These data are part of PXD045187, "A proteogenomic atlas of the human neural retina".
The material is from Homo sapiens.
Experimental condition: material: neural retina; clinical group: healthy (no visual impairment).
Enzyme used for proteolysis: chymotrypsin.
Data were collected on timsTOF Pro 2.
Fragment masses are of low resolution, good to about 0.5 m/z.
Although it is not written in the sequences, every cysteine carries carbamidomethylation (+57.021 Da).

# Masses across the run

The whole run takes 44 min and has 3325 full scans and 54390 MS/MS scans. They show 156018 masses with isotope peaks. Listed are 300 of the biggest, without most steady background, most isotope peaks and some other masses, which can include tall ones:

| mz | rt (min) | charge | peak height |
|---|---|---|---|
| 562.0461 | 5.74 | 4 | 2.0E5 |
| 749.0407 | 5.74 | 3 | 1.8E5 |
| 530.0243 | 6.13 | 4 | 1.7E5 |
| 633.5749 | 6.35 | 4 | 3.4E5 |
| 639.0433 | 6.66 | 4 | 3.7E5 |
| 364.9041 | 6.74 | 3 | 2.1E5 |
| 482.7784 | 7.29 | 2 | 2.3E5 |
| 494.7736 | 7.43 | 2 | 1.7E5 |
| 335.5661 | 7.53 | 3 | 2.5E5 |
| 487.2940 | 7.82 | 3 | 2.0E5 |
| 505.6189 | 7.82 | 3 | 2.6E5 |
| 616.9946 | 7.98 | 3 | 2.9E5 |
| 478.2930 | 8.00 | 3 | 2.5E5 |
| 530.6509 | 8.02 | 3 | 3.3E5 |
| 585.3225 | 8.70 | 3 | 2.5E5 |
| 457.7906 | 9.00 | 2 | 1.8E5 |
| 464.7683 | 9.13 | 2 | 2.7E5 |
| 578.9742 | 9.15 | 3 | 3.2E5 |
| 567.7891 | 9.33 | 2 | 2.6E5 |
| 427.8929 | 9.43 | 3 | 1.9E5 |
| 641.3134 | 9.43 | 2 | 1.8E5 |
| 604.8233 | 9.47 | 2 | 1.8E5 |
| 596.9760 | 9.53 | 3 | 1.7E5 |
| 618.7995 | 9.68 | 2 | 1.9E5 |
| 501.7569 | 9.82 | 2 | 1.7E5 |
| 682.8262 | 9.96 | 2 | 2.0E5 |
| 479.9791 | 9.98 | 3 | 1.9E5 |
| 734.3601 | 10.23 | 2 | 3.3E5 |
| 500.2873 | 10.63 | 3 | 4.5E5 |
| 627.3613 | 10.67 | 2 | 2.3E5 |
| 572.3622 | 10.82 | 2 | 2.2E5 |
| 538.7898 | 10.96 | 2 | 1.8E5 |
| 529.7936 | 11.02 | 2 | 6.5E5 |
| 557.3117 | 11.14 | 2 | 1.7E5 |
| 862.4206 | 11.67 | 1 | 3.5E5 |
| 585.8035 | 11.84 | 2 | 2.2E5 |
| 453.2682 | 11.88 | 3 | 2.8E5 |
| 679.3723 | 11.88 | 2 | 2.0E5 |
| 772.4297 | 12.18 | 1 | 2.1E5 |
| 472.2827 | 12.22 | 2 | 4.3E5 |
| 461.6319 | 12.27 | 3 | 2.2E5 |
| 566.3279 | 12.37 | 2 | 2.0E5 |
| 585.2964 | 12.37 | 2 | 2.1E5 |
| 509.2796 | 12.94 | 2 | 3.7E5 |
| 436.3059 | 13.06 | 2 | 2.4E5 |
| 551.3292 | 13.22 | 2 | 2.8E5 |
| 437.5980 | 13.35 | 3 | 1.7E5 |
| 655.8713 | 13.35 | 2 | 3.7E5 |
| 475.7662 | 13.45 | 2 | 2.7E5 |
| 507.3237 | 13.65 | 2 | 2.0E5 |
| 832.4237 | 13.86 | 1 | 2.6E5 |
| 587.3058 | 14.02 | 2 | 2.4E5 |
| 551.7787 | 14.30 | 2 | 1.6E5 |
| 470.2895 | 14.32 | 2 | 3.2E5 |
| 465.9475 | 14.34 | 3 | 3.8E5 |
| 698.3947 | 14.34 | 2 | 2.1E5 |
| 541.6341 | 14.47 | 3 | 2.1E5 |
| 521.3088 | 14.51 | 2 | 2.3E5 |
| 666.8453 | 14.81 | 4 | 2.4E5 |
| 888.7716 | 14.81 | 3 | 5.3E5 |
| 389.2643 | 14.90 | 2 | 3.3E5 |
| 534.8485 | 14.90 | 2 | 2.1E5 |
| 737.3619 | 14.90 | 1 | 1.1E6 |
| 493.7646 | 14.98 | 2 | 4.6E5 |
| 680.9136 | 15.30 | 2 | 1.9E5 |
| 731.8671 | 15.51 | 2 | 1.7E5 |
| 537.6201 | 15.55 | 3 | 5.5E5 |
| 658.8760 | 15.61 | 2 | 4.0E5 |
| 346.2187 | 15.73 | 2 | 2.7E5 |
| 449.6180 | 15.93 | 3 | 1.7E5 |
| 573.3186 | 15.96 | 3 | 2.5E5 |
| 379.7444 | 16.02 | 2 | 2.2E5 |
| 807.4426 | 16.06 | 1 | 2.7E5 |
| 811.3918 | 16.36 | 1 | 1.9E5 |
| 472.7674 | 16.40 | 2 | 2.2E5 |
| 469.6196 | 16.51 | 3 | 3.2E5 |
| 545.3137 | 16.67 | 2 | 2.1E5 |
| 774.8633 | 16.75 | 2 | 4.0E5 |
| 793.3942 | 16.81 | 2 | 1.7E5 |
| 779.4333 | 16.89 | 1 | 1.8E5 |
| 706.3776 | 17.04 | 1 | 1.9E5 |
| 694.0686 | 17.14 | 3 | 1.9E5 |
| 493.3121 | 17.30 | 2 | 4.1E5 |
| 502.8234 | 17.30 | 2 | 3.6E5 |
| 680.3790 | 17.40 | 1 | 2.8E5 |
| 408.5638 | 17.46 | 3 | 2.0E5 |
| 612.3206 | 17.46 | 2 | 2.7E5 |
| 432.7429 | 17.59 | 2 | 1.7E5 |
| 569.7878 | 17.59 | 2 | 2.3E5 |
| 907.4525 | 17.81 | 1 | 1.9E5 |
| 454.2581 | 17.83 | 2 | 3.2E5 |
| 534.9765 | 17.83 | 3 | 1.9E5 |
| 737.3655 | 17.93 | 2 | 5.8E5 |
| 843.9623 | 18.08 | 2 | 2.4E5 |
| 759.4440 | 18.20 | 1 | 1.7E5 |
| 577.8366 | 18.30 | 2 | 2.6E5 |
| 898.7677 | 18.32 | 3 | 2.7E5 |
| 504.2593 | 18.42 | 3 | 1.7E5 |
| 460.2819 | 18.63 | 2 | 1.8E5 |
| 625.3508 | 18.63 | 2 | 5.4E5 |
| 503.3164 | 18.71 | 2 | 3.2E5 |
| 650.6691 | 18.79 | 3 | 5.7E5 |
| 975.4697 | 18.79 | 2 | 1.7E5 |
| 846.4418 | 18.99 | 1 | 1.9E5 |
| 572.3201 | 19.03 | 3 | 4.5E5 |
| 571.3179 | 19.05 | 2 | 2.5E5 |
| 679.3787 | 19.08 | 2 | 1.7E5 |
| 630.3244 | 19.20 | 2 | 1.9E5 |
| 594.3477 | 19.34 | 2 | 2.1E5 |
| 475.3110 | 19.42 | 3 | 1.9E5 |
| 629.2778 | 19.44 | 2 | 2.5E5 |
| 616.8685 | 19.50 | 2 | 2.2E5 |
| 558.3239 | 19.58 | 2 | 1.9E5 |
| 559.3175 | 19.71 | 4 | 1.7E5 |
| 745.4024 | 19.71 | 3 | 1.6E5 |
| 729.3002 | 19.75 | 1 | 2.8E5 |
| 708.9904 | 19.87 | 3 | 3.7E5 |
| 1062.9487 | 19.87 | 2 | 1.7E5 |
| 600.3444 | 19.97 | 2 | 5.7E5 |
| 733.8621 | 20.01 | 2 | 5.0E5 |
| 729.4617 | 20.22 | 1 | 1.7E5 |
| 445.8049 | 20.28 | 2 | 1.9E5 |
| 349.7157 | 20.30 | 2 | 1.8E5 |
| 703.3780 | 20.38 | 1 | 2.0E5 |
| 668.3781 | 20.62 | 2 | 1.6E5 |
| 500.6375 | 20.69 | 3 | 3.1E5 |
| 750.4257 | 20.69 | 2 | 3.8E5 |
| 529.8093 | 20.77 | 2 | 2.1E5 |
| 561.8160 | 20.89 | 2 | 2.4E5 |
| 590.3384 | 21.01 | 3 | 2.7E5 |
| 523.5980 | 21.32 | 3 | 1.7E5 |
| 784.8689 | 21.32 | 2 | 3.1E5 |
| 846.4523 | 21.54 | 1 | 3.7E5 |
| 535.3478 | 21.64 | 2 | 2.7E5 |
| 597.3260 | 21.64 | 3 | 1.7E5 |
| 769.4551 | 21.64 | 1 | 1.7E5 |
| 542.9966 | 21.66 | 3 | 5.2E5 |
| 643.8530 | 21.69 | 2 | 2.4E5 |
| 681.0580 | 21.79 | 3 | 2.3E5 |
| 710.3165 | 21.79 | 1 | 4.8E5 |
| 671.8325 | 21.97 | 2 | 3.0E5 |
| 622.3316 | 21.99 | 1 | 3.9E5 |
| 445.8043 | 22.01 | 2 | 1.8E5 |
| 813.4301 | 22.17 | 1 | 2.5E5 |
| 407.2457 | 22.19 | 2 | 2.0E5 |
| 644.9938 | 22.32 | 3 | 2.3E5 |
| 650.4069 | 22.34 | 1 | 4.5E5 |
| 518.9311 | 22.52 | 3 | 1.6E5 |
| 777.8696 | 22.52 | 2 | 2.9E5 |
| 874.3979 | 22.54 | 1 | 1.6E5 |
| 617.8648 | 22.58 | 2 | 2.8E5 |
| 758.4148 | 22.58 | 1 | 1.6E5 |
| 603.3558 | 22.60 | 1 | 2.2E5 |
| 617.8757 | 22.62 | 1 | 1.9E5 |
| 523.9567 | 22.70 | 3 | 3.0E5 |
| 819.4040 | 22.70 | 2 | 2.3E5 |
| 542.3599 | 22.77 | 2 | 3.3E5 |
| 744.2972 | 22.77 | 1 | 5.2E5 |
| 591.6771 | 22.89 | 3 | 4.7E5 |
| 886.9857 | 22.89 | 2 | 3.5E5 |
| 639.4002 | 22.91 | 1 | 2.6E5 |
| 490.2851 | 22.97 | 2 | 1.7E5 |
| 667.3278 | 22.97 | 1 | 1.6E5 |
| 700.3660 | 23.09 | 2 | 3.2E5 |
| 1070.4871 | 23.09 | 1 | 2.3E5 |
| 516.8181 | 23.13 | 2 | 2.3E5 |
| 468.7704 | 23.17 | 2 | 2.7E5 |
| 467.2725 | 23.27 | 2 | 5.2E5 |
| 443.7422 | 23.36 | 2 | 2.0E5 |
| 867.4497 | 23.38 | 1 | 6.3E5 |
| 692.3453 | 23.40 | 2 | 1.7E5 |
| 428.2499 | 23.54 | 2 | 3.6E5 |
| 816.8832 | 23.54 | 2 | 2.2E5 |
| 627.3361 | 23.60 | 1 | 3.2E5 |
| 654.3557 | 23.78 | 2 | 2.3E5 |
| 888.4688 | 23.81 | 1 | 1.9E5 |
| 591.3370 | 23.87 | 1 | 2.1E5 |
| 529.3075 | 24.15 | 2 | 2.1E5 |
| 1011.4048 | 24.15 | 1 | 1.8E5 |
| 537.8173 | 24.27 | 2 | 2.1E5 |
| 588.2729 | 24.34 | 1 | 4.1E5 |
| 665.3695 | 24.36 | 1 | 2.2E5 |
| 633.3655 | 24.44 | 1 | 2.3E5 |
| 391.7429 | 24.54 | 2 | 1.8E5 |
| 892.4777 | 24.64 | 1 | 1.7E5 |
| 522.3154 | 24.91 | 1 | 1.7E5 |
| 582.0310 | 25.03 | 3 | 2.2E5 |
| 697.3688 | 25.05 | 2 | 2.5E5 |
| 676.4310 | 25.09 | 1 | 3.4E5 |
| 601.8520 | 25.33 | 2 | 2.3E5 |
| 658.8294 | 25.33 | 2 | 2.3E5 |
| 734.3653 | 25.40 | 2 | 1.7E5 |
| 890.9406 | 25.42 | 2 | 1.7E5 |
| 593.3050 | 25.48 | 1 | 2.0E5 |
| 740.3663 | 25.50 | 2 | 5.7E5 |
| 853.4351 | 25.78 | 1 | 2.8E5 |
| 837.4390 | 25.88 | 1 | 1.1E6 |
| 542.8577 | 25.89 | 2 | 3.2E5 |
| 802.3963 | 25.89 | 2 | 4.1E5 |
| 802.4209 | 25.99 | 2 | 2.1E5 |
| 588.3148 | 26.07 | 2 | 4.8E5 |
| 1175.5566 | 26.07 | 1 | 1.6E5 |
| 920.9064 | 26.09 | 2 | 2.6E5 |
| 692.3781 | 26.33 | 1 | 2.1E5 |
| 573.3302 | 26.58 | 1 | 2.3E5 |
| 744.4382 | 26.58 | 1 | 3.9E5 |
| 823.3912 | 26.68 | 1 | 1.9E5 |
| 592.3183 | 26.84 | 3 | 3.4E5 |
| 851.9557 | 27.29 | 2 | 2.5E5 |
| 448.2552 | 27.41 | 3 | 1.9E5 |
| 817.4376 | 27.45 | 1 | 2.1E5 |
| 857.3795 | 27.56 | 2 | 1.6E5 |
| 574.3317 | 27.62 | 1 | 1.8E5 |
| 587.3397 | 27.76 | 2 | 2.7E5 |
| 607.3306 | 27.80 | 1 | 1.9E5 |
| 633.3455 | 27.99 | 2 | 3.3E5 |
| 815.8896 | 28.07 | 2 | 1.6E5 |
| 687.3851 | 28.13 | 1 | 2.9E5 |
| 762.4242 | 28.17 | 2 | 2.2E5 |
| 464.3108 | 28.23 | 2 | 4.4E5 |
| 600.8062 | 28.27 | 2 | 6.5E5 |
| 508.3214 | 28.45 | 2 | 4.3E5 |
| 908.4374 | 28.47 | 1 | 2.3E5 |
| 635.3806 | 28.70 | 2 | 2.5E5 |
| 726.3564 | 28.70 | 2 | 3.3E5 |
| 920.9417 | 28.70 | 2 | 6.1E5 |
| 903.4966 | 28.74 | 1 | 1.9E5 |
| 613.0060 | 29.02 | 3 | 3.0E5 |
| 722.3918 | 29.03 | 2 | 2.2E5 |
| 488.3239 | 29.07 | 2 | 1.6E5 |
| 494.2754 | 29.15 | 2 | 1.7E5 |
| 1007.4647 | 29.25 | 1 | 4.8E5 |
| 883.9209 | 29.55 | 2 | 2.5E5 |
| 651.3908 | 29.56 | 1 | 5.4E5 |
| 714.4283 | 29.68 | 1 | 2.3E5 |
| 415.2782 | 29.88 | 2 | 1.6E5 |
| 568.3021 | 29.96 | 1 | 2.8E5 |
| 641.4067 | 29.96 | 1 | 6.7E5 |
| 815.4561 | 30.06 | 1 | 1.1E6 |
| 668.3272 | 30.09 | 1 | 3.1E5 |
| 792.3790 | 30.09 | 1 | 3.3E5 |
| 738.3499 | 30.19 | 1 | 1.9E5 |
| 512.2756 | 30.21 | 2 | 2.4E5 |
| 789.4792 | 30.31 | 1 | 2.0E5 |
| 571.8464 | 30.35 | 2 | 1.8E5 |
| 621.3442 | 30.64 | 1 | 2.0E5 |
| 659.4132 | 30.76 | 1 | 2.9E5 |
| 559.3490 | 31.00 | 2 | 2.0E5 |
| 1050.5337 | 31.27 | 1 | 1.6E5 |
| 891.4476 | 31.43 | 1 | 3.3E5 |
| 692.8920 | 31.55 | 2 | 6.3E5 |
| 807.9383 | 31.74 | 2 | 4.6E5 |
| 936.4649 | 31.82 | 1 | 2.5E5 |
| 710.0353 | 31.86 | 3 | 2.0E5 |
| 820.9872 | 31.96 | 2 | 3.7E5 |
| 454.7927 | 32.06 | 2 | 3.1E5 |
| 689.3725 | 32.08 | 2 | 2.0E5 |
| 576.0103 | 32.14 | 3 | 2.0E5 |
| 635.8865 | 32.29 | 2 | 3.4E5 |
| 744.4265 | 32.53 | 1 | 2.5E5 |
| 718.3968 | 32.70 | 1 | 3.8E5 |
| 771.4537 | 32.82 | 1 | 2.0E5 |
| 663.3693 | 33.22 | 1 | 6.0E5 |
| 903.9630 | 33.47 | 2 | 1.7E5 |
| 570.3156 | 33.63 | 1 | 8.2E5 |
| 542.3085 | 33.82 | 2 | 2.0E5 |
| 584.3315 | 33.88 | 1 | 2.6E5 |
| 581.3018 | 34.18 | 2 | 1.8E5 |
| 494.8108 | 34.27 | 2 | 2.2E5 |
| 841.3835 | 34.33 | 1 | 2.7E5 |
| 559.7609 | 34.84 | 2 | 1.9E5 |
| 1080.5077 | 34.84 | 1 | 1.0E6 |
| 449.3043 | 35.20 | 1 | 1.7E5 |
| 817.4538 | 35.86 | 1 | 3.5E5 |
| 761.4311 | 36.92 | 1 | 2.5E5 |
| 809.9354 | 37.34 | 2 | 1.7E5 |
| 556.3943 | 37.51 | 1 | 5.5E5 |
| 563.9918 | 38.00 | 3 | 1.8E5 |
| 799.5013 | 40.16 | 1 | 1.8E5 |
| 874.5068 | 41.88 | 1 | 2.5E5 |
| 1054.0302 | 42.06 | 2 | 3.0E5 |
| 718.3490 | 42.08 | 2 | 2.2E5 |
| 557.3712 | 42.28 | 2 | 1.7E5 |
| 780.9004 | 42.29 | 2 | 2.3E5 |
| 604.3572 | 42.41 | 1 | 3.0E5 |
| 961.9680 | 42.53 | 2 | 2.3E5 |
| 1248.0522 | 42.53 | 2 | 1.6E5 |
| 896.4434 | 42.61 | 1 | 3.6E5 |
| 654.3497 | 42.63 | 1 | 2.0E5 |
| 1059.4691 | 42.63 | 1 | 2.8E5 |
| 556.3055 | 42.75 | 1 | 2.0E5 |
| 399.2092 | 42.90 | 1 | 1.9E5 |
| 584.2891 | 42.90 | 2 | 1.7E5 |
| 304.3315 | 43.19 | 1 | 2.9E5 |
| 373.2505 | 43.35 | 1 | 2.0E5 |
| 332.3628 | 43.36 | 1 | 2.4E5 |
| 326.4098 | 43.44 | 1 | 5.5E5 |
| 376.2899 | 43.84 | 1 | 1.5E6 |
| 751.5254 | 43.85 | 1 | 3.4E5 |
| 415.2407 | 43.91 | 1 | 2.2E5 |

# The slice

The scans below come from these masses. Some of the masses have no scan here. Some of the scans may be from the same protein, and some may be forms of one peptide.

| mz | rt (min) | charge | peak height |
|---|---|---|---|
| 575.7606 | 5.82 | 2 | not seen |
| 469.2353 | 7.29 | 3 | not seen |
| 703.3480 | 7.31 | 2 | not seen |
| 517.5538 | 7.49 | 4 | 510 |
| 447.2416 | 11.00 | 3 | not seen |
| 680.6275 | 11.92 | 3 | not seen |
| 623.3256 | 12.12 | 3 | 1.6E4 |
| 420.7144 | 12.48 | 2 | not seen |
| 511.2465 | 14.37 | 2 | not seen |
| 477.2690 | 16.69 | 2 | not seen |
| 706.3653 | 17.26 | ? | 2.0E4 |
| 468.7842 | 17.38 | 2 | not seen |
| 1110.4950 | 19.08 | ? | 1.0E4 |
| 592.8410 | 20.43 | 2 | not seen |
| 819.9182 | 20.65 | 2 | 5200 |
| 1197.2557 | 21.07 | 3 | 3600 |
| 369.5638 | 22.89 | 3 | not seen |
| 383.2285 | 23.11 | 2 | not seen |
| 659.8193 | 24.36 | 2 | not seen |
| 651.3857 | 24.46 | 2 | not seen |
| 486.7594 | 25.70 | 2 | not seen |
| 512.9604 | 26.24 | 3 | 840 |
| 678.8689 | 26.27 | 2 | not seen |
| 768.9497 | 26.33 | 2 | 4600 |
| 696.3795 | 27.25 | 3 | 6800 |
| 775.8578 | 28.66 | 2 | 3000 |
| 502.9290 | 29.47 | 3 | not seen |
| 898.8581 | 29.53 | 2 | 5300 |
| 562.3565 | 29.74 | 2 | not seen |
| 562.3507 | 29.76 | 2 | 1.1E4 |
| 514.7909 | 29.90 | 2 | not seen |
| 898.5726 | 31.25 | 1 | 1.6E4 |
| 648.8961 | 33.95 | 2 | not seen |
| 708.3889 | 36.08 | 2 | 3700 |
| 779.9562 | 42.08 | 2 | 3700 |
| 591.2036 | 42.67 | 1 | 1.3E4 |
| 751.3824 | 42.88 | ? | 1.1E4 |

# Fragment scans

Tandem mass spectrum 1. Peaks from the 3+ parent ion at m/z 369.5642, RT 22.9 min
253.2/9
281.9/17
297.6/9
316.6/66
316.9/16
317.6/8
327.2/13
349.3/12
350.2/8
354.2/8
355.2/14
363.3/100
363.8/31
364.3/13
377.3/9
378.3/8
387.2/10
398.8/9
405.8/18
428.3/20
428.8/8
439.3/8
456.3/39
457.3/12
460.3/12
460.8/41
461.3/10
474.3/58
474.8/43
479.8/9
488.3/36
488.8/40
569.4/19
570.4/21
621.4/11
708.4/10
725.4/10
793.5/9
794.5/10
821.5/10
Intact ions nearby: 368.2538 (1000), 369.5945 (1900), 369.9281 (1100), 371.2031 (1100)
Suggested sequence: GLREIRIHL
Reliability: 0.99
Fragment annotation: 363.3 [b6++] | 456.3 [b4] | 488.3 [b8++] | 569.4 [b5] | 327.2 [b3] | 457.3 [b4 isotope] | 725.4 [b6] | 354.2 [b6-H2O++] | 439.3 [b4-NH3]

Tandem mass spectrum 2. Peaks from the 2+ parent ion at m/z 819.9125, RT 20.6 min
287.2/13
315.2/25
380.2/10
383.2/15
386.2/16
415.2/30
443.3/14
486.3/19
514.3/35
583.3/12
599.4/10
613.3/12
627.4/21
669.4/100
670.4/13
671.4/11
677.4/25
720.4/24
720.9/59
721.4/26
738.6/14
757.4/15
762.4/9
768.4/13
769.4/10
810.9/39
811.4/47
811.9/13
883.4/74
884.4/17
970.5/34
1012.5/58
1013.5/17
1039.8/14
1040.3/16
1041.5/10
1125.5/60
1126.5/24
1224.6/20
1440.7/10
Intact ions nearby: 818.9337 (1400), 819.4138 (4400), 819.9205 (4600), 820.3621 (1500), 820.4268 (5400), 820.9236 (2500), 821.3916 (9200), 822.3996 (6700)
Suggested sequence: AQSQVLEDVSQAARH
Reliability: 0.99
Fragment annotation: 669.4 [y6] | 883.4 [y8] | 1125.5 [y10] | 1012.5 [y9] | 810.9 [precursor-H2O++] | 514.3 [b5] | 970.5 [b9] | 415.2 [b4] | 1126.5 [y10 isotope] | 720.4 [y13++] | 627.4 [b6] | 1224.6 [y11] | 486.3 [a5] | 884.4 [y8 isotope] | 1013.5 [y9 isotope] | 383.2 [y3] | 670.4 [y6 isotope] | 768.4 [y7] | 287.2 [b3] | 599.4 [a6]

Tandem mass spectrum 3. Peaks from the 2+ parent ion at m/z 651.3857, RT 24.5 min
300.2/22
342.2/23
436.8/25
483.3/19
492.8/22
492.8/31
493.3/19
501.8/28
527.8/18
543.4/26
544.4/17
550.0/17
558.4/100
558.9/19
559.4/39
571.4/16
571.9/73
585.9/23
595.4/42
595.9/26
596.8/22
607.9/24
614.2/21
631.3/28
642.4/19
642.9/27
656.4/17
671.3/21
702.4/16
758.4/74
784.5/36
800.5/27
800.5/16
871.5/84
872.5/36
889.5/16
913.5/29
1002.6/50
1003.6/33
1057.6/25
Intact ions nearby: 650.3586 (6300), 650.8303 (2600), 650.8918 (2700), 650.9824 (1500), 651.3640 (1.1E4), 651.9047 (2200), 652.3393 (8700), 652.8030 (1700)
Suggested sequence: SVISDEKKVALL
Reliability: 0.99
Fragment annotation: 558.4 [y10++] | 1002.6 [y9] | 1003.6 [y9 isotope] | 631.3 [b6] | 501.8 [y9++] | 800.5 [y7] | 543.4 [y5] | 1057.6 [b10] | 607.9 [y11++] | 585.9 [b11++] | 300.2 [b3] | 642.4 [precursor-H2O++]

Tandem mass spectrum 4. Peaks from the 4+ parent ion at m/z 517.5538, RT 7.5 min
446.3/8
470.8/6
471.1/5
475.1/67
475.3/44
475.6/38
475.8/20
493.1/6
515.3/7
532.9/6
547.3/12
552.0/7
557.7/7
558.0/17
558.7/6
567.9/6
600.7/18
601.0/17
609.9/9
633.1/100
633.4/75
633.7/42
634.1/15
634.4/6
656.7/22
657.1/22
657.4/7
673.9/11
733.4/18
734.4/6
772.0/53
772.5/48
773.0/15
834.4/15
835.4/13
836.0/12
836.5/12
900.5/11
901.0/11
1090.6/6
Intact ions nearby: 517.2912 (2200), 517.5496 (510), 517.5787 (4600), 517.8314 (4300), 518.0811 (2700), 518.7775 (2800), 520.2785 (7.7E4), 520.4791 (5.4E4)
Suggested sequence: VAPEKPVKKQKTGETSRAL
Reliability: 0.99
Fragment annotation: 633.1 [y17+++] | 772.0 [y14++] | 656.7 [y18+++] | 733.4 [y7] | 600.7 [y16+++ or y11-H2O++] | 558.0 [y15+++] | 834.4 [y8] | 836.0 [y15++] | 547.3 [y5] | 673.9 [y12++] | 900.5 [y16++] | 609.9 [y11++] | 446.3 [y4] | 515.3 [y14+++] | 1090.6 [y10] | 734.4 [y7 isotope]

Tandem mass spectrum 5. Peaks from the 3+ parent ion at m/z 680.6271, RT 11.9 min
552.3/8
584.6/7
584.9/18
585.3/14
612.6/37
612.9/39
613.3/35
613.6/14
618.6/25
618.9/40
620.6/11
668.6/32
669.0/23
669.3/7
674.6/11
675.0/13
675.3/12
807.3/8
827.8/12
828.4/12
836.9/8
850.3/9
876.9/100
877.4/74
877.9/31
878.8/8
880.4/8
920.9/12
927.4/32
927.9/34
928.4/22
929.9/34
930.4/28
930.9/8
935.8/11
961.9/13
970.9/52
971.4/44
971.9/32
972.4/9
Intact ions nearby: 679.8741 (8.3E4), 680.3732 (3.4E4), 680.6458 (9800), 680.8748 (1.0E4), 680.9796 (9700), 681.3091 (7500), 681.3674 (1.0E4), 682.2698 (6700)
Suggested sequence: VSTPDEHPGGHDRDDGSVY
Reliability: 0.90
Fragment annotation: 876.9 [y16++] | 970.9 [y18++] | 618.9 [y17+++] | 927.9 [y17++] | 929.9 [b18++] | 675.0 [precursor-H2O+++] | 836.9 [b16++] | 880.4 [b17++]

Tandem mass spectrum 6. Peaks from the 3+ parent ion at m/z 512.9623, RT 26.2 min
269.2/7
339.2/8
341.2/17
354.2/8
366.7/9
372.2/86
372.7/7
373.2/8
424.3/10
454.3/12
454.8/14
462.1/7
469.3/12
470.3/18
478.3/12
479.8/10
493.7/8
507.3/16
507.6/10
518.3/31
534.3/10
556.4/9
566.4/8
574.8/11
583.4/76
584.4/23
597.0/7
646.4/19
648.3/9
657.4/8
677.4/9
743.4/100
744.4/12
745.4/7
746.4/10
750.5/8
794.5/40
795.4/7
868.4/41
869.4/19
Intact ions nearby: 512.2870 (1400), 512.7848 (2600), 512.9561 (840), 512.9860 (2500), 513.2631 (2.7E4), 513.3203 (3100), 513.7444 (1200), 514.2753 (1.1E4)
Suggested sequence: KIDIIPNPQERTL
Reliability: 0.99
Fragment annotation: 743.4 [y6] | 372.2 [y6++] | 583.4 [b5] | 794.5 [b7] | 518.3 [y4] | 584.4 [b5 isotope] | 646.4 [y5] | 470.3 [b4] | 507.3 [precursor-H2O+++] | 744.4 [y6 isotope] | 574.8 [b10++] | 534.3 [y9++] | 648.3 [y11++] | 339.2 [b3-H2O] | 795.4 [b7 isotope]

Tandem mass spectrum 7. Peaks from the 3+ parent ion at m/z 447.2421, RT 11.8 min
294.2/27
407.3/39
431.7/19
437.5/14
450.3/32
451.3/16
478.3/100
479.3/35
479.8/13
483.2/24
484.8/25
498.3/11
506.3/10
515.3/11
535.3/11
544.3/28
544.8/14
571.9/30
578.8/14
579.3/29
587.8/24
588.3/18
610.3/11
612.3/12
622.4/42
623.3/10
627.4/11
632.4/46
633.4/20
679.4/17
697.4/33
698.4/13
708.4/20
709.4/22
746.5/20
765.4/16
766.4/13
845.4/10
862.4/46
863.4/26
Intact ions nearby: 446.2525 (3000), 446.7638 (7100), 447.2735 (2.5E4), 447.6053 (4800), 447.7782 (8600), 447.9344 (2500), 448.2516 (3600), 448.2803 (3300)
Suggested sequence: RHIAPGPKETSF
Reliability: 0.99
Fragment annotation: 478.3 [b4] | 632.4 [b6] | 862.4 [y8] | 407.3 [b3] | 479.3 [b4 isotope] | 450.3 [a4] | 544.3 [b10++] | 294.2 [b2] | 863.4 [y8 isotope] | 484.8 [b9-H2O++] | 483.2 [y4] | 587.8 [b11++] | 633.4 [b6 isotope] | 708.4 [y6] | 431.7 [y8++] | 765.4 [y7] | 578.8 [b11-H2O++] | 535.3 [b10-H2O++] | 845.4 [y8-NH3]

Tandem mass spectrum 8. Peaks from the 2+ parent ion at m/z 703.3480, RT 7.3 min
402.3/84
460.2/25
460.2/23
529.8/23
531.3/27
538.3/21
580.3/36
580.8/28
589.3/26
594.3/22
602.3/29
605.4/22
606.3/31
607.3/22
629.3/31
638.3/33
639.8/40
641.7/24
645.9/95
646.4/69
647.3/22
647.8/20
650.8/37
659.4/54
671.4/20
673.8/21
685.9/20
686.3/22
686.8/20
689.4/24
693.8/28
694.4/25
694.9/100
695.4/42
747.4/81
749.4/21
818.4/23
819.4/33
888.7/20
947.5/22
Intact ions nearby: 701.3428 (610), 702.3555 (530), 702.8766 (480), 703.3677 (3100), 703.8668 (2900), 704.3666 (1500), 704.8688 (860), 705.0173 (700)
Suggested sequence: DSKEKASEERNL
Reliability: 0.99
Fragment annotation: 645.9 [y11++] | 402.3 [y3] | 747.4 [y6] | 659.4 [b6] | 602.3 [y10++] | 580.8 [b10++] | 531.3 [y4] | 460.2 [b4] | 694.4 [precursor-H2O++] | 818.4 [y7] | 538.3 [y9++]

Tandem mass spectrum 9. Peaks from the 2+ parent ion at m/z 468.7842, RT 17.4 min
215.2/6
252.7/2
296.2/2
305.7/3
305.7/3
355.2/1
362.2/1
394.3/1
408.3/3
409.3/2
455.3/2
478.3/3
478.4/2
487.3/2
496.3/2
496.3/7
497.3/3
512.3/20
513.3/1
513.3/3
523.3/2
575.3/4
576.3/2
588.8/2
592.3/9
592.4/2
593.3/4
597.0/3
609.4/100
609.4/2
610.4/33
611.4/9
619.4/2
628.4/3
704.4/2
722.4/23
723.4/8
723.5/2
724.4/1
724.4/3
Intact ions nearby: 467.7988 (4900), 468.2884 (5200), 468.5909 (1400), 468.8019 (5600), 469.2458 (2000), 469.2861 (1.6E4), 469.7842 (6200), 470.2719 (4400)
Suggested sequence: TLLPSHRL
Reliability: 0.85
Alternatives: LGPMIPLPV, 0.05
Fragment annotation under the best match: 609.4 [y5] | 722.4 [y6] | 512.3 [y4 or b5] | 592.3 [y5-NH3] | 723.4 [y6 isotope] | 215.2 [b2]

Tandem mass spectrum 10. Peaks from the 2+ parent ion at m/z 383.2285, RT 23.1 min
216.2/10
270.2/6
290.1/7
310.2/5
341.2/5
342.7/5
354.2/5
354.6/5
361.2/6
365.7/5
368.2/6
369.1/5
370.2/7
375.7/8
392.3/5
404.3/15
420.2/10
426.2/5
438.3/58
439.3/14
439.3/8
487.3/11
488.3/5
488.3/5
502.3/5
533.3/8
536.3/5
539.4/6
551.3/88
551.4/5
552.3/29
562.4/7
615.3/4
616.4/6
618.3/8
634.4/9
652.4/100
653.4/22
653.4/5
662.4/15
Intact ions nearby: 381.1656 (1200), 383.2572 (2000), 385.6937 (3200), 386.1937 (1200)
Suggested sequence: no peptide assigned

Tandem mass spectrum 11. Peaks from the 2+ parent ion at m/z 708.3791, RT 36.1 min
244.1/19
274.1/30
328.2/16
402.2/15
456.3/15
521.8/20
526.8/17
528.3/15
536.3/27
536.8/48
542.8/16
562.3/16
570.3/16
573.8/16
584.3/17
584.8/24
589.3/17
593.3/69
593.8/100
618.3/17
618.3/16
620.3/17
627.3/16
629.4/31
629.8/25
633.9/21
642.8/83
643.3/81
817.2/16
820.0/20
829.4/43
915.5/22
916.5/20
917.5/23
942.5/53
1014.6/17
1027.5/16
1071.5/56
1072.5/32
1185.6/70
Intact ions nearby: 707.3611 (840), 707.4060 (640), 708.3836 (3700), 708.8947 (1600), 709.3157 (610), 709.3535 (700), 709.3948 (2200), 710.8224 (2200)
Suggested sequence: SADQVTRALENVL
Reliability: 0.99
Fragment annotation: 642.8 [b12++] | 1185.6 [b11] | 593.3 [b11++] | 1071.5 [b10] | 942.5 [b9] | 829.4 [b8] | 1072.5 [b10 isotope] | 629.4 [y11++] | 274.1 [b3] | 536.3 [b10++] | 915.5 [y8] | 1014.6 [y9] | 584.3 [b6-H2O or b11-H2O++] | 620.3 [y11-H2O++] | 570.3 [y5-NH3] | 328.2 [y3-NH3] | 456.3 [y4-H2O] | 402.2 [b4]

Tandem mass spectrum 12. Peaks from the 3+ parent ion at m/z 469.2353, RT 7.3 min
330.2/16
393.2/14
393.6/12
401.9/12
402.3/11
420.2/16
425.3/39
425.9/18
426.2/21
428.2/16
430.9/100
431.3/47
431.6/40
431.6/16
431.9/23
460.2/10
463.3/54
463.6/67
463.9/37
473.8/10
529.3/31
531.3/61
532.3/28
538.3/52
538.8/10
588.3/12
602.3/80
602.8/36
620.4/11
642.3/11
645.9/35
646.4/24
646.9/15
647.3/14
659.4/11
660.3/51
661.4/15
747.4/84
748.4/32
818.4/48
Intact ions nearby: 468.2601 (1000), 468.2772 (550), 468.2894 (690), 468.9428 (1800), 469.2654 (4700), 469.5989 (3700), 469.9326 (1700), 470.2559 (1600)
Same neutral mass as scan 8, in a different charge state and at about the same time. Shared peaks include scan 8's b6, y3, y4, y6, y7, y9++, y10++ and y11++.
Suggested sequence: DSKEKASEERNL
Reliability: 0.99
Fragment annotation: 747.4 [y6] | 602.3 [y10++] | 463.6 [precursor-H2O+++] | 531.3 [y4] | 538.3 [y9++] | 660.3 [y5] | 818.4 [y7] | 431.3 [y11+++] | 645.9 [y11++] | 748.4 [y6 isotope] | 532.3 [y4 isotope] | 330.2 [b6++] | 661.4 [y5 isotope] | 588.3 [b5] | 642.3 [y5-H2O or b6-NH3] | 659.4 [b6] | 402.3 [y3] | 473.8 [y8++] | 460.2 [b4]

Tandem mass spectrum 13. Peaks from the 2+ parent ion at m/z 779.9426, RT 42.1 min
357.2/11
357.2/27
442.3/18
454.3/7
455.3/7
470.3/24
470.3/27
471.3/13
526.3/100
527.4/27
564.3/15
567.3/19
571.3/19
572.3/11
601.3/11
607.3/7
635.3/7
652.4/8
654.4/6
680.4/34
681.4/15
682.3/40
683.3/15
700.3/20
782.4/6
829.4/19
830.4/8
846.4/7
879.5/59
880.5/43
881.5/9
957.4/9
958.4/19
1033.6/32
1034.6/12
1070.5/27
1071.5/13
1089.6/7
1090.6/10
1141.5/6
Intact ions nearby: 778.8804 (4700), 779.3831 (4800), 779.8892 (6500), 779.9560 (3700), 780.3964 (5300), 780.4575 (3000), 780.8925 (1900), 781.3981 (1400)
Suggested sequence: IQDIPLPGAQPPSIL
Reliability: 0.99
Fragment annotation: 526.3 [y5] | 879.5 [y9] | 680.4 [b6] | 1033.6 [b10] | 470.3 [b4] | 527.4 [y5 isotope] | 357.2 [b3] | 567.3 [b5] | 442.3 [a4] | 681.4 [b6 isotope] | 1034.6 [b10 isotope] | 652.4 [a6] | 1089.6 [y11] | 654.4 [y6] | 782.4 [y8]

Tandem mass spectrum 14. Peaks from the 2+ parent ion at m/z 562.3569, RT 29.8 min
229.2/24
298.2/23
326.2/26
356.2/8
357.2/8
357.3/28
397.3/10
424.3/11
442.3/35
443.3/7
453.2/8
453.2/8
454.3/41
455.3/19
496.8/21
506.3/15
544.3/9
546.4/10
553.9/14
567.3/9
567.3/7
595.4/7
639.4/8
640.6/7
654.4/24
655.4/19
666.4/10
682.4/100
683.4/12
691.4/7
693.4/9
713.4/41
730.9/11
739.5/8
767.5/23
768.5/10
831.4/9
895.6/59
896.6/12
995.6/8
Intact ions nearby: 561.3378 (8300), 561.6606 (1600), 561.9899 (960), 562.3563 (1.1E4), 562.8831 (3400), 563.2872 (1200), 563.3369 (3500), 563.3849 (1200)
Suggested sequence: KSLIPDIKPL
Reliability: 0.99
Fragment annotation: 682.4 [y6] | 895.6 [b8] | 442.3 [b4] | 357.3 [y3] | 654.4 [b6] | 229.2 [y2] | 767.5 [b7] | 496.8 [b9++] | 896.6 [b8 isotope] | 683.4 [y6 isotope] | 424.3 [b4-H2O] | 768.5 [b7 isotope] | 739.5 [a7] | 453.2 [y4-NH3] | 995.6 [y9] | 567.3 [y5-H2O] | 443.3 [b4 isotope]

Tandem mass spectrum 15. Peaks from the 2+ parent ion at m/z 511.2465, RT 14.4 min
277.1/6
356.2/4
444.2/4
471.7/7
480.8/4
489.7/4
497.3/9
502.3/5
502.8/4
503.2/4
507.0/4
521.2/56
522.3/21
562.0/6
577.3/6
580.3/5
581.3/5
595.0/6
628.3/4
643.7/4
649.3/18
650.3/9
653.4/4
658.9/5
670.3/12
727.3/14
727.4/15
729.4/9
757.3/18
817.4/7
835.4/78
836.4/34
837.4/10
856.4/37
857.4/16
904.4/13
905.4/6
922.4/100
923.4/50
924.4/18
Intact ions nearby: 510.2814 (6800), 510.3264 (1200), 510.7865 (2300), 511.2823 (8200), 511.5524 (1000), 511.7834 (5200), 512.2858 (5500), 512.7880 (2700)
Suggested sequence: VSGEKPEEF
Reliability: 0.99
Fragment annotation: 922.4 [y8] | 835.4 [y7] | 521.2 [y4] | 923.4 [y8 isotope] | 856.4 [b8] | 836.4 [y7 isotope] | 522.3 [y4 isotope] | 649.3 [y5] | 857.4 [b8 isotope] | 727.4 [b7] | 904.4 [y8-H2O] | 650.3 [y5 isotope] | 817.4 [y7-H2O] | 277.1 [y2-H2O] | 502.3 [precursor-H2O++] | 580.3 [b6-H2O]

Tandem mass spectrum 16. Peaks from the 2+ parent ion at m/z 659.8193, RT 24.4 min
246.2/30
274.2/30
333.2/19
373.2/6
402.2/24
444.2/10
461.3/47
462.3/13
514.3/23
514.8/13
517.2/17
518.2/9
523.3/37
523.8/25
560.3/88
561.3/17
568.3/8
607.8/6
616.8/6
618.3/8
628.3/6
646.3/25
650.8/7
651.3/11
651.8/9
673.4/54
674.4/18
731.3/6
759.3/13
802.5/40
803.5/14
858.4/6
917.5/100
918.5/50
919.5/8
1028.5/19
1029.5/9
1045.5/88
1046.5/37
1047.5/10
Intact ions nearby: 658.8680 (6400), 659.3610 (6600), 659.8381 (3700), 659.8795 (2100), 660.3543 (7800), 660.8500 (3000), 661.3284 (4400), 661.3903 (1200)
Suggested sequence: SWQDEIVQGTR
Reliability: 0.99
Fragment annotation: 917.5 [y8] | 1045.5 [y9] | 560.3 [y5] | 673.4 [y6] | 918.5 [y8 isotope] | 461.3 [y4] | 802.5 [y7] | 523.3 [y9++] | 1046.5 [y9 isotope] | 274.2 [b2] | 246.2 [a2] | 646.3 [b5] | 402.2 [b3] | 514.3 [y9-H2O++] | 1028.5 [y9-NH3] | 333.2 [y3] | 674.4 [y6 isotope] | 561.3 [y5 isotope] | 517.2 [b4] | 803.5 [y7 isotope] | 462.3 [y4 isotope] | 759.3 [b6] | 444.2 [y4-NH3] | 1029.5 [y9-NH3 isotope] | 618.3 [a5] | 650.8 [precursor-H2O++] | 628.3 [b5-H2O] | 858.4 [b7] | 731.3 [a6]

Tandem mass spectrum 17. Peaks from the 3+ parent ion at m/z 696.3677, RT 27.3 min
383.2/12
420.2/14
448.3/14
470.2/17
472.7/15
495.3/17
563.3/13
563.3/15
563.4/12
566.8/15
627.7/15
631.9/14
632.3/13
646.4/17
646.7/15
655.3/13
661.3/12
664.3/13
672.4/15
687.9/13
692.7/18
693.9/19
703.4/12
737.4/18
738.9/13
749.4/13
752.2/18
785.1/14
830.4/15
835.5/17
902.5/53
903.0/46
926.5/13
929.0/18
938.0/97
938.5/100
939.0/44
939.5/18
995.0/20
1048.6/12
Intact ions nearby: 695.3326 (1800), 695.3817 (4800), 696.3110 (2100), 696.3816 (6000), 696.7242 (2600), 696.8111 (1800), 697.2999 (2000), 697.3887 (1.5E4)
Suggested sequence: VLAGSADSPELGKLADSSRTL
Reliability: 0.90
Fragment annotation: 938.5 [y19++] | 902.5 [y18++] | 693.9 [y13++] | 737.4 [y14++] | 830.4 [y16++] | 563.3 [y5] | 749.4 [y7]

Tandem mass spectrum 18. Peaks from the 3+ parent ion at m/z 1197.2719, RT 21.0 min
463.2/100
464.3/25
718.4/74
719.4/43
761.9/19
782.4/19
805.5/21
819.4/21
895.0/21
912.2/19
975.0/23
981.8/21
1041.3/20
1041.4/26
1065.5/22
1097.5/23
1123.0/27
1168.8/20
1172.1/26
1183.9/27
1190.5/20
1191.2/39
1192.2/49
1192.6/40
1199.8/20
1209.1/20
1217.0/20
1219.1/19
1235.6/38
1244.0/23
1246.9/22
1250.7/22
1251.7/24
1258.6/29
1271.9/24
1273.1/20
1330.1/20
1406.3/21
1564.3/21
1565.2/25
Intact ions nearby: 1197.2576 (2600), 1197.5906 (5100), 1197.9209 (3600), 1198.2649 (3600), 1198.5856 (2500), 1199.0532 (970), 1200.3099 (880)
Suggested sequence: RNTEAQVKTFPDRPKAGDTREVPVYIGEDSTI
Reliability: 0.60
Alternatives: something else, 0.40
Fragment annotation: 1192.6 [y11] | 1199.8 [b21++] | 782.4 [b7-NH3]

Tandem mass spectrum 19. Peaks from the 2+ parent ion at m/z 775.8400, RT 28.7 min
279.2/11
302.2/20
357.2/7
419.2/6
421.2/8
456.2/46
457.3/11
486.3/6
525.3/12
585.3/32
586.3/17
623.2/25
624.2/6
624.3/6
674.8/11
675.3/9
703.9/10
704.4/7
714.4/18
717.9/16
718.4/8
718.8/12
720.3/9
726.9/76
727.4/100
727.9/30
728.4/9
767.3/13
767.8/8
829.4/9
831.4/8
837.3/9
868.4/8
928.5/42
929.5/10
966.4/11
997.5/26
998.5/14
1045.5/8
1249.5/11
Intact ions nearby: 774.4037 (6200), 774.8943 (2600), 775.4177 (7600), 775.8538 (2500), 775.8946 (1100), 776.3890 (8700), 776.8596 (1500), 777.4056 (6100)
Suggested sequence: KVEEVEDVS(+79.97)PGPW
Reliability: 0.98
Fragment annotation: 726.9 [precursor-H3PO4++] | 456.2 [y4] | 928.5 [b8] | 585.3 [b5] | 997.5 [b9-H3PO4] | 623.2 [y5] | 302.2 [y2] | 714.4 [b6] | 998.5 [b9-H3PO4 isotope] | 525.3 [y5-H3PO4] | 1249.5 [b11] | 966.4 [y8] | 457.3 [y4 isotope] | 929.5 [b8 isotope] | 829.4 [b7] | 837.3 [y7] | 767.8 [precursor-NH3++] | 868.4 [y8-H3PO4] | 704.4 [y6-H2O] | 357.2 [b3] | 624.3 [y6-H3PO4] | 486.3 [b4]

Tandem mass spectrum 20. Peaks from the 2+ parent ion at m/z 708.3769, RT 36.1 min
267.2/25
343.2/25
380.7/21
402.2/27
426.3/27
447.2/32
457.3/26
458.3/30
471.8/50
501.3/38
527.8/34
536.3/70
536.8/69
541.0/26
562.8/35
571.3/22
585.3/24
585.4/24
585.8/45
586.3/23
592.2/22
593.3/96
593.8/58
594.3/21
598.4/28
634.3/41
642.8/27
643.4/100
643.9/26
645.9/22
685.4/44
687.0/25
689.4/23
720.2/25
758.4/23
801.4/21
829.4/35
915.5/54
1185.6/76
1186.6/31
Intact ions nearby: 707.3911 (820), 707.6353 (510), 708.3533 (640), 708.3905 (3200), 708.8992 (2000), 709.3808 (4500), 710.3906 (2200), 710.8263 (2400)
Same precursor as scan 11 and at about the same time. The peaks in common include scan 11's b4, b8, b10++, b11, b11++, b12++ and y8.
Suggested sequence: SADQVTRALENVL
Reliability: 0.98
Fragment annotation: 593.3 [b11++] | 1185.6 [b11] | 536.3 [b10++] | 915.5 [y8] | 471.8 [b9++] | 501.3 [b5] | 829.4 [b8] | 1186.6 [b11 isotope] | 458.3 [y8++] | 642.8 [b12++] | 402.2 [b4] | 457.3 [y4-NH3] | 585.3 [b6-NH3] | 758.4 [b7] | 801.4 [a8]

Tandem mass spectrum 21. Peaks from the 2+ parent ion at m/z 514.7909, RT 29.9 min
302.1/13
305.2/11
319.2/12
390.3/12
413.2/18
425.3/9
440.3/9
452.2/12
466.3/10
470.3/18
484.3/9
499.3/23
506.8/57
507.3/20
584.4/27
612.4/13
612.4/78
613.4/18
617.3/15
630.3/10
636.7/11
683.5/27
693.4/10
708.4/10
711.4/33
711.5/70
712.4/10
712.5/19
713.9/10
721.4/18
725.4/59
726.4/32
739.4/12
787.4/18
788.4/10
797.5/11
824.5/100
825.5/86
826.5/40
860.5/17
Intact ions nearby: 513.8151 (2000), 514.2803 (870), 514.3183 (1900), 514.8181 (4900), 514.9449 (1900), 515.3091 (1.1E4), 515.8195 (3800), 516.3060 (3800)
Suggested sequence: IKLGPSEVW
Reliability: 0.99
Fragment annotation: 824.5 [b8] | 725.4 [b7] | 726.4 [b7 isotope] | 787.4 [y7] | 617.3 [y5] | 788.4 [y7 isotope] | 708.4 [b7-NH3]

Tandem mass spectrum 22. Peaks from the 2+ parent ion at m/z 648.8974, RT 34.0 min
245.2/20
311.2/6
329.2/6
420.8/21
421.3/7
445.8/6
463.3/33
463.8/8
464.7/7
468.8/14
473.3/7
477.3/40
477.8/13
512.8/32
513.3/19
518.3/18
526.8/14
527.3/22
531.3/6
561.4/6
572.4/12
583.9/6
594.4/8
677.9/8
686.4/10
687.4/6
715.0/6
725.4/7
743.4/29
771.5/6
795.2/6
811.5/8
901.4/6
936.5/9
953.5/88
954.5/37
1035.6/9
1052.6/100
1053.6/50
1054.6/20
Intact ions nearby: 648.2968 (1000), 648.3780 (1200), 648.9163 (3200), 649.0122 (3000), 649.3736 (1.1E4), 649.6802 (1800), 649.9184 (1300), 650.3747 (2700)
Suggested sequence: KTVSGVNGPLVIL
Reliability: 0.99
Fragment annotation: 1052.6 [b11] | 953.5 [b10] | 1053.6 [b11 isotope] | 477.3 [b10++] | 954.5 [b10 isotope] | 743.4 [b8] | 420.8 [b9++] | 245.2 [y2] | 526.8 [b11++] | 572.4 [b6] | 686.4 [b7] | 1035.6 [b11-NH3] | 936.5 [b10-NH3] | 473.3 [b5] | 329.2 [b3] | 311.2 [b3-H2O]

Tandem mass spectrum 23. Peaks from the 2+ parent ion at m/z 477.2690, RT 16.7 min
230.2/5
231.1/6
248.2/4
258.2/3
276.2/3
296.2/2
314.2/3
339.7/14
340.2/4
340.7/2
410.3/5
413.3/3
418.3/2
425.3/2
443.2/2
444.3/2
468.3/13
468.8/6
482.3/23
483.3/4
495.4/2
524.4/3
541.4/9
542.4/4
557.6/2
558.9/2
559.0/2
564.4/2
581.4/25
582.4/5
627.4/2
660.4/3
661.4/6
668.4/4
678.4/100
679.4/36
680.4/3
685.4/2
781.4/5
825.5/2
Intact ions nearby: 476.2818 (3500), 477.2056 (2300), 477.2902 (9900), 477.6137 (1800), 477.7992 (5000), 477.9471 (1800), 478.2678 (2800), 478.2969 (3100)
Suggested sequence: QFPVGRIH
Reliability: 0.99
Fragment annotation: 678.4 [y6] | 679.4 [y6 isotope] | 581.4 [y5] | 482.3 [y4] | 339.7 [y6++] | 468.3 [precursor-H2O++] | 661.4 [y6-NH3] | 781.4 [b7-NH3] | 582.4 [y5 isotope] | 483.3 [y4 isotope] | 668.4 [b6-NH3] | 248.2 [a2] | 660.4 [y6-H2O] | 276.2 [b2] | 258.2 [b2-H2O] | 413.3 [y7++] | 825.5 [y7] | 425.3 [y3] | 564.4 [y5-NH3] | 685.4 [b6]

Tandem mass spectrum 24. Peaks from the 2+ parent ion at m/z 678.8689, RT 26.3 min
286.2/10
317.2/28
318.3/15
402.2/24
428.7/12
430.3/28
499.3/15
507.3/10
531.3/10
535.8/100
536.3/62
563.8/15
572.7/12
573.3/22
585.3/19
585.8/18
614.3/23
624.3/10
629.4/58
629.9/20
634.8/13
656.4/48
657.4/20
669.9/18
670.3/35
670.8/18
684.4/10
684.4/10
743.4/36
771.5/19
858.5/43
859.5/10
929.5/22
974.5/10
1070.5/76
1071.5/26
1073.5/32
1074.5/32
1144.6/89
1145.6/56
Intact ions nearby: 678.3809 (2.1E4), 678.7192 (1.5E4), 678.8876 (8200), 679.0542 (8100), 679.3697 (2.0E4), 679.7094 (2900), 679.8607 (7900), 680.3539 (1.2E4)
Suggested sequence: VLAGSADSPELGKL
Reliability: 0.99
Fragment annotation: 1144.6 [y12] | 629.4 [y13++] | 1145.6 [y12 isotope] | 656.4 [y6] | 858.5 [y8] | 743.4 [y7] | 670.3 [precursor-H2O++] | 1073.5 [y11] | 430.3 [y4] | 317.2 [y3] | 614.3 [b7] | 929.5 [y9] | 657.4 [y6 isotope] | 563.8 [y12-H2O++] | 499.3 [b6] | 859.5 [y8 isotope]

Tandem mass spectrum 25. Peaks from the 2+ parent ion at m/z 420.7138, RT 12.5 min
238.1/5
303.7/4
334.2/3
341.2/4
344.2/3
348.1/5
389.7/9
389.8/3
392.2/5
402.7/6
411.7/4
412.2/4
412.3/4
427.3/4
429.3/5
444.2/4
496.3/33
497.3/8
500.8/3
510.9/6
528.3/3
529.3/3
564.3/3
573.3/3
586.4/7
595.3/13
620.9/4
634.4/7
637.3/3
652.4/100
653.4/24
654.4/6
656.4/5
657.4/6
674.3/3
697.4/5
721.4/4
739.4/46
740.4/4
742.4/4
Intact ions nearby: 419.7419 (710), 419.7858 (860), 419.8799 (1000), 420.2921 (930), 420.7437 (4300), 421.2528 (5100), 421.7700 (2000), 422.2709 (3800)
Suggested sequence: TSGVSRSF
Reliability: 0.99
Fragment annotation: 652.4 [y6] | 739.4 [y7] | 496.3 [y4] | 653.4 [y6 isotope] | 595.3 [y5] | 497.3 [y4 isotope] | 634.4 [y6-H2O] | 657.4 [b7-H2O] | 392.2 [y3-NH3] | 740.4 [y7 isotope] | 721.4 [y7-H2O]

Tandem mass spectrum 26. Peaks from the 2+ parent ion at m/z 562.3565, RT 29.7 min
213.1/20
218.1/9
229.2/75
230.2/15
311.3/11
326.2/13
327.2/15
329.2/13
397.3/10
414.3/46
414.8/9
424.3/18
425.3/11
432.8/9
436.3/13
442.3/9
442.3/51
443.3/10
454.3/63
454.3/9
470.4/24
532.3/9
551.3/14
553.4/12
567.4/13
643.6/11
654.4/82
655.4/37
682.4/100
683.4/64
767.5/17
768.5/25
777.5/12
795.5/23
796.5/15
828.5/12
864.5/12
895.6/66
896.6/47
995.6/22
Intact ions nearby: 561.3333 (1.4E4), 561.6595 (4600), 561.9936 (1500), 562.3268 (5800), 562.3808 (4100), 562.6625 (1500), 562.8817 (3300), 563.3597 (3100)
The same precursor as scan 14 and at about the same time. The peaks in common include that scan's b4, b6, b7, b8, y2, y6 and y9.
Suggested sequence: KSLIPDIKPL
Reliability: 0.99
Fragment annotation: 682.4 [y6] | 654.4 [b6] | 229.2 [y2] | 895.6 [b8] | 442.3 [b4] | 896.6 [b8 isotope] | 414.3 [a4] | 655.4 [b6 isotope] | 470.4 [y4] | 795.5 [y7] | 995.6 [y9] | 424.3 [b4-H2O] | 767.5 [b7] | 796.5 [y7 isotope] | 567.4 [y5-H2O] | 329.2 [b3] | 777.5 [y7-H2O] | 553.4 [precursor-H2O++] | 311.3 [b3-H2O] | 443.3 [b4 isotope]

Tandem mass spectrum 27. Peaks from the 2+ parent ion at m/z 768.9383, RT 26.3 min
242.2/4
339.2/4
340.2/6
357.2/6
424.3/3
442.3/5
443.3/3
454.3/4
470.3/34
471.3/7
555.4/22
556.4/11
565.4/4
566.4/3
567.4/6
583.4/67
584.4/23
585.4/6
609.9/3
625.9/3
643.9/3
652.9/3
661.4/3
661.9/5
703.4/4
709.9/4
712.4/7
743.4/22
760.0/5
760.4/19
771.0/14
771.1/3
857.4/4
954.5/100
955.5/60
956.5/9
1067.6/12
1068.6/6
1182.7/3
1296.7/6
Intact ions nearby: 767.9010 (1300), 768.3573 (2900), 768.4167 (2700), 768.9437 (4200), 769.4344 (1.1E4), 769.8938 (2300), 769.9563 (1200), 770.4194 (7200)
Same neutral mass as scan 6, at another charge and at about the same time. Recurring here: scan 6's b4, b5 and y6.
Suggested sequence: KIDIIPNPQERTL
Reliability: 0.99
Fragment annotation: 954.5 [y8] | 583.4 [b5] | 955.5 [y8 isotope] | 470.3 [b4] | 584.4 [b5 isotope] | 743.4 [y6] | 555.4 [a5] | 1067.6 [y9] | 471.3 [b4 isotope] | 1068.6 [y9 isotope] | 340.2 [b3-NH3] | 357.2 [b3] | 442.3 [a4] | 760.0 [precursor-H2O++] | 565.4 [b5-H2O] | 703.4 [b12++] | 857.4 [y7] | 242.2 [b2] | 339.2 [b3-H2O] | 652.9 [b11++]

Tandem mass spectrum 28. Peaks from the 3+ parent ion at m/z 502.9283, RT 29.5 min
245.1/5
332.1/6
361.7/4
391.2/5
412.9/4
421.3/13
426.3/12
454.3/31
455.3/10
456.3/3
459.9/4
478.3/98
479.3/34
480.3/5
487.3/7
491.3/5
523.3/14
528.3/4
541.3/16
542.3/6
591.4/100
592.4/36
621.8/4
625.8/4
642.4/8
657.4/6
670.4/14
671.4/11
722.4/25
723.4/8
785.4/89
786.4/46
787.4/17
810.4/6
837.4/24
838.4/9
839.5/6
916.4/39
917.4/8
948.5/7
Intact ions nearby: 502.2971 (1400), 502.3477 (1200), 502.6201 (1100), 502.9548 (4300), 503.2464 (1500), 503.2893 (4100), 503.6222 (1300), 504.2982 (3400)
Suggested sequence: RTPVSEDMLGRVF
Reliability: 0.99
Fragment annotation: 591.4 [y5] | 478.3 [y4] | 785.4 [b7] | 786.4 [b7 isotope] | 916.4 [b8] | 592.4 [y5 isotope] | 479.3 [y4 isotope] | 454.3 [b4] | 722.4 [y6] | 837.4 [y7] | 541.3 [b5] | 523.3 [b5-H2O] | 670.4 [b6] | 421.3 [y3] | 426.3 [a4] | 455.3 [b4 isotope] | 838.4 [y7 isotope] | 723.4 [y6 isotope] | 917.4 [b8 isotope] | 948.5 [y8-H2O] | 542.3 [b5 isotope] | 621.8 [b11++] | 625.8 [y11++] | 361.7 [y6++]

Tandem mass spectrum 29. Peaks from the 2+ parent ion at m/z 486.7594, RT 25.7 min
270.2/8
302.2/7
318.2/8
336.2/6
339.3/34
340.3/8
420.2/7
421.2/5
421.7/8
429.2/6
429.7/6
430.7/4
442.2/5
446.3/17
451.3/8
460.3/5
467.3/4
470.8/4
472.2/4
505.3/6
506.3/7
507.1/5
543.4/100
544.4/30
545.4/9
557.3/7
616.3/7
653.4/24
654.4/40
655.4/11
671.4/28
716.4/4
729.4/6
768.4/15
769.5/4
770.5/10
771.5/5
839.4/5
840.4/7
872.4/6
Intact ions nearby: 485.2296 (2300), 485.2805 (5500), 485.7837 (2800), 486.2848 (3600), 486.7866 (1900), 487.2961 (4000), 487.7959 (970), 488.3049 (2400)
Suggested sequence: SDVQPKLW
Reliability: 0.99
Fragment annotation: 543.4 [y4] | 654.4 [y5-NH3] | 544.4 [y4 isotope] | 671.4 [y5] | 653.4 [y5-H2O] | 446.3 [y3] | 768.4 [b7] | 655.4 [b6] | 770.5 [y6] | 318.2 [y2] | 302.2 [b3] | 336.2 [y5++] | 429.2 [y3-NH3] | 771.5 [y6 isotope] | 769.5 [b7 isotope]

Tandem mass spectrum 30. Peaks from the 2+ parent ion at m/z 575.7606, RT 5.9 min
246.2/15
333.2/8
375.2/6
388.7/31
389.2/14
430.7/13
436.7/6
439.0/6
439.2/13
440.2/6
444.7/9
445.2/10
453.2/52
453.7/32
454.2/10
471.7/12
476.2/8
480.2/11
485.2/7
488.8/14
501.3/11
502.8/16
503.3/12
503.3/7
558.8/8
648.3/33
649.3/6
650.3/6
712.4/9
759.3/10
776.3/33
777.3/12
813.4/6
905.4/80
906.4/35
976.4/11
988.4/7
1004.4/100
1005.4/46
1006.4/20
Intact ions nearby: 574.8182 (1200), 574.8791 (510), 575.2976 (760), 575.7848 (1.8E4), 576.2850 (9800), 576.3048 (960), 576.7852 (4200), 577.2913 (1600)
Suggested sequence: not identified

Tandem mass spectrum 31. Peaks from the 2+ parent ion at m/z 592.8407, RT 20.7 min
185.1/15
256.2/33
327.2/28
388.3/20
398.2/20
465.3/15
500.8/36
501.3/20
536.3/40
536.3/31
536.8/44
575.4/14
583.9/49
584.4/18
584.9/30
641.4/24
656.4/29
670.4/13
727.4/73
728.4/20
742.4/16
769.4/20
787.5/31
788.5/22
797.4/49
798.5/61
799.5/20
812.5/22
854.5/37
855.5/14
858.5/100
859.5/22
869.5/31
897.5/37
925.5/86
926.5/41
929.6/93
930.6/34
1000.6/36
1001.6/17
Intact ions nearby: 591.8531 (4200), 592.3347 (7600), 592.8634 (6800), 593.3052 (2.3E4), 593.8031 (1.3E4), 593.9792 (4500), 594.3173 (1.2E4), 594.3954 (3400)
Suggested sequence: (+42.01)-AAAAASRGVGAKL
Reliability: 0.99
Fragment annotation: 858.5 [y9] | 929.6 [y10] | 925.5 [b11] | 583.9 [precursor-H2O++] | 797.4 [b9] | 926.5 [b11 isotope] | 536.3 [y12++] | 854.5 [b10] | 1000.6 [y11] | 500.8 [y11++] | 930.6 [y10 isotope] | 256.2 [b3] | 787.5 [y8] | 327.2 [b4] | 641.4 [b7] | 859.5 [y9 isotope] | 388.3 [y4] | 769.4 [y8-H2O or a9] | 398.2 [b5] | 1001.6 [y11 isotope] | 185.1 [b2] | 465.3 [y10++] | 855.5 [b10 isotope] | 670.4 [a8]

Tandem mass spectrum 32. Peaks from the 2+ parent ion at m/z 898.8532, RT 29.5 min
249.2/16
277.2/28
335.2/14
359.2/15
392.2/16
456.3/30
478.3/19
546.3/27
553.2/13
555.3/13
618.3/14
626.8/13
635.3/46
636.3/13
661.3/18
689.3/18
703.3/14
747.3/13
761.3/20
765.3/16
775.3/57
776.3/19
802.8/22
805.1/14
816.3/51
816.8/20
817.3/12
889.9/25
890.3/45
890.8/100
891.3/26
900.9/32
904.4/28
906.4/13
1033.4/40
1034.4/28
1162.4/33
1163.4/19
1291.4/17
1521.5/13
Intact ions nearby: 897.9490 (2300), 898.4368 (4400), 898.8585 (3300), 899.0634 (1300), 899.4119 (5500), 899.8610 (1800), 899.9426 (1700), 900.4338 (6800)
Suggested sequence: YLDNEEEENDGHWF
Reliability: 0.99
Fragment annotation: 775.3 [y6] | 816.3 [b13++] | 635.3 [b5] | 890.3 [precursor-H2O++] | 1033.4 [y8] | 1162.4 [y9] | 277.2 [b2] | 904.4 [y7] | 1034.4 [y8 isotope] | 546.3 [y4] | 1163.4 [y9 isotope] | 478.3 [a4] | 776.3 [y6 isotope] | 661.3 [y5] | 1291.4 [y10] | 392.2 [b3] | 249.2 [a2] | 618.3 [b5-NH3] | 335.2 [y2-NH3] | 703.3 [y11++] | 636.3 [b5 isotope] | 747.3 [b6-NH3]

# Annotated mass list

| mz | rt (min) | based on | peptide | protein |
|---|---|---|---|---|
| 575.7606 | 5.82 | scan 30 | unknown | - |
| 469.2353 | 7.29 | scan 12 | DSKEKASEERNL | SYNM |
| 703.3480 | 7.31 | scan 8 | DSKEKASEERNL | SYNM |
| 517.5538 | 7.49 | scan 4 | VAPEKPVKKQKTGETSRAL | SUB1 |
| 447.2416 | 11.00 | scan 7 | RHIAPGPKETSF | SYNM |
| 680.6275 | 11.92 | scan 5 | VSTPDEHPGGHDRDDGSVY | SYNM |
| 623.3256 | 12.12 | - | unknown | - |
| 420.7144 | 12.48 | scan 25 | TSGVSRSF | SYNM |
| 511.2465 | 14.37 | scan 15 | VSGEKPEEF | SYNM |
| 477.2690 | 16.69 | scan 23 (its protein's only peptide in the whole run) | QFPVGRIH | H2AC1 (or a close relative) (rests on one peptide) |
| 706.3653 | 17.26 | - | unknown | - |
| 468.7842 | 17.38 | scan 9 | TLLPSHRL | ACIN1 |
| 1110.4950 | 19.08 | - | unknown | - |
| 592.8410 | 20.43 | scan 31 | (+42.01)-AAAAASRGVGAKL | NDUFA2 |
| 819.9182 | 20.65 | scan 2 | AQSQVLEDVSQAARH | SYNM |
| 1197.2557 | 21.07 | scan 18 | RNTEAQVKTFPDRPKAGDTREVPVYIGEDSTI (uncertain) | SYNM, if the peptide is right |
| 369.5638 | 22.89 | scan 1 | GLREIRIHL | NDUFA2 |
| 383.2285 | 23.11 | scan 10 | unknown | - |
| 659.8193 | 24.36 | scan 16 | SWQDEIVQGTR | SYNM |
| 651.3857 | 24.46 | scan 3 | SVISDEKKVALL | SYNM |
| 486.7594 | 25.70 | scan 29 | SDVQPKLW | NDUFA2 |
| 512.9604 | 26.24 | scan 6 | KIDIIPNPQERTL | HSP90AB1 (or a close relative) |
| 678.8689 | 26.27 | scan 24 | VLAGSADSPELGKL | SYNM |
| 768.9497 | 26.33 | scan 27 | KIDIIPNPQERTL | HSP90AB1 (or a close relative) |
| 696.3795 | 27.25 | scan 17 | VLAGSADSPELGKLADSSRTL | SYNM |
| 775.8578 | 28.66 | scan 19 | KVEEVEDVS(+79.97)PGPW | SYNM |
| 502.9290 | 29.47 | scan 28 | RTPVSEDMLGRVF | ATP6V1B2 (or a close relative) |
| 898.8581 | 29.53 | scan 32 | YLDNEEEENDGHWF | SYNM |
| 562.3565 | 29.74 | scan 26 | KSLIPDIKPL | ACIN1 |
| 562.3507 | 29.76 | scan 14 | KSLIPDIKPL | ACIN1 |
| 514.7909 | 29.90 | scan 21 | IKLGPSEVW | SYNM |
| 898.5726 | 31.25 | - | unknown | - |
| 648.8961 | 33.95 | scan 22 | KTVSGVNGPLVIL | ATP6V1B2 |
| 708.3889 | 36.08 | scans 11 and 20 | SADQVTRALENVL | NDUFA2 |
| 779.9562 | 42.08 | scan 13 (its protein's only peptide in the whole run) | IQDIPLPGAQPPSIL | WBP11 (rests on one peptide) |
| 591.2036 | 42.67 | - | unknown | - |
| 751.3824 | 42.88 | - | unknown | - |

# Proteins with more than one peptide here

- Scans 1, 11, 20, 29 and 31: 4 peptides of NADH dehydrogenase [ubiquinone] 1 alpha subcomplex subunit 2 (NDUFA2, O43678). These scans cover residues 2-23, 59-66 and 83-95 of its 99 residues.
- Scans 2, 3, 5, 7, 8, 12, 15, 16, 17, 19, 21, 24, 25 and 32: 13 peptides of Synemin (SYNM, O15061). These scans cover residues 526-537, 756-764, 769-781, 832-850, 864-874, 1112-1135, 1394-1401, 1428-1460 and 1540-1565 of its 1565 residues. Scan 18 may belong here too.
- Scans 9, 14 and 26: 2 peptides of Apoptotic chromatin condensation inducer in the nucleus (ACIN1, Q9UKV3). These scans cover residues 563-570 and 872-881 of its 1341 residues.
- Scans 22 and 28: 2 peptides of V-type proton ATPase subunit B, brain isoform (ATP6V1B2, P21281). These scans cover residues 48-60 and 120-132 of its 511 residues. 1 of the peptides could also come from a close relative.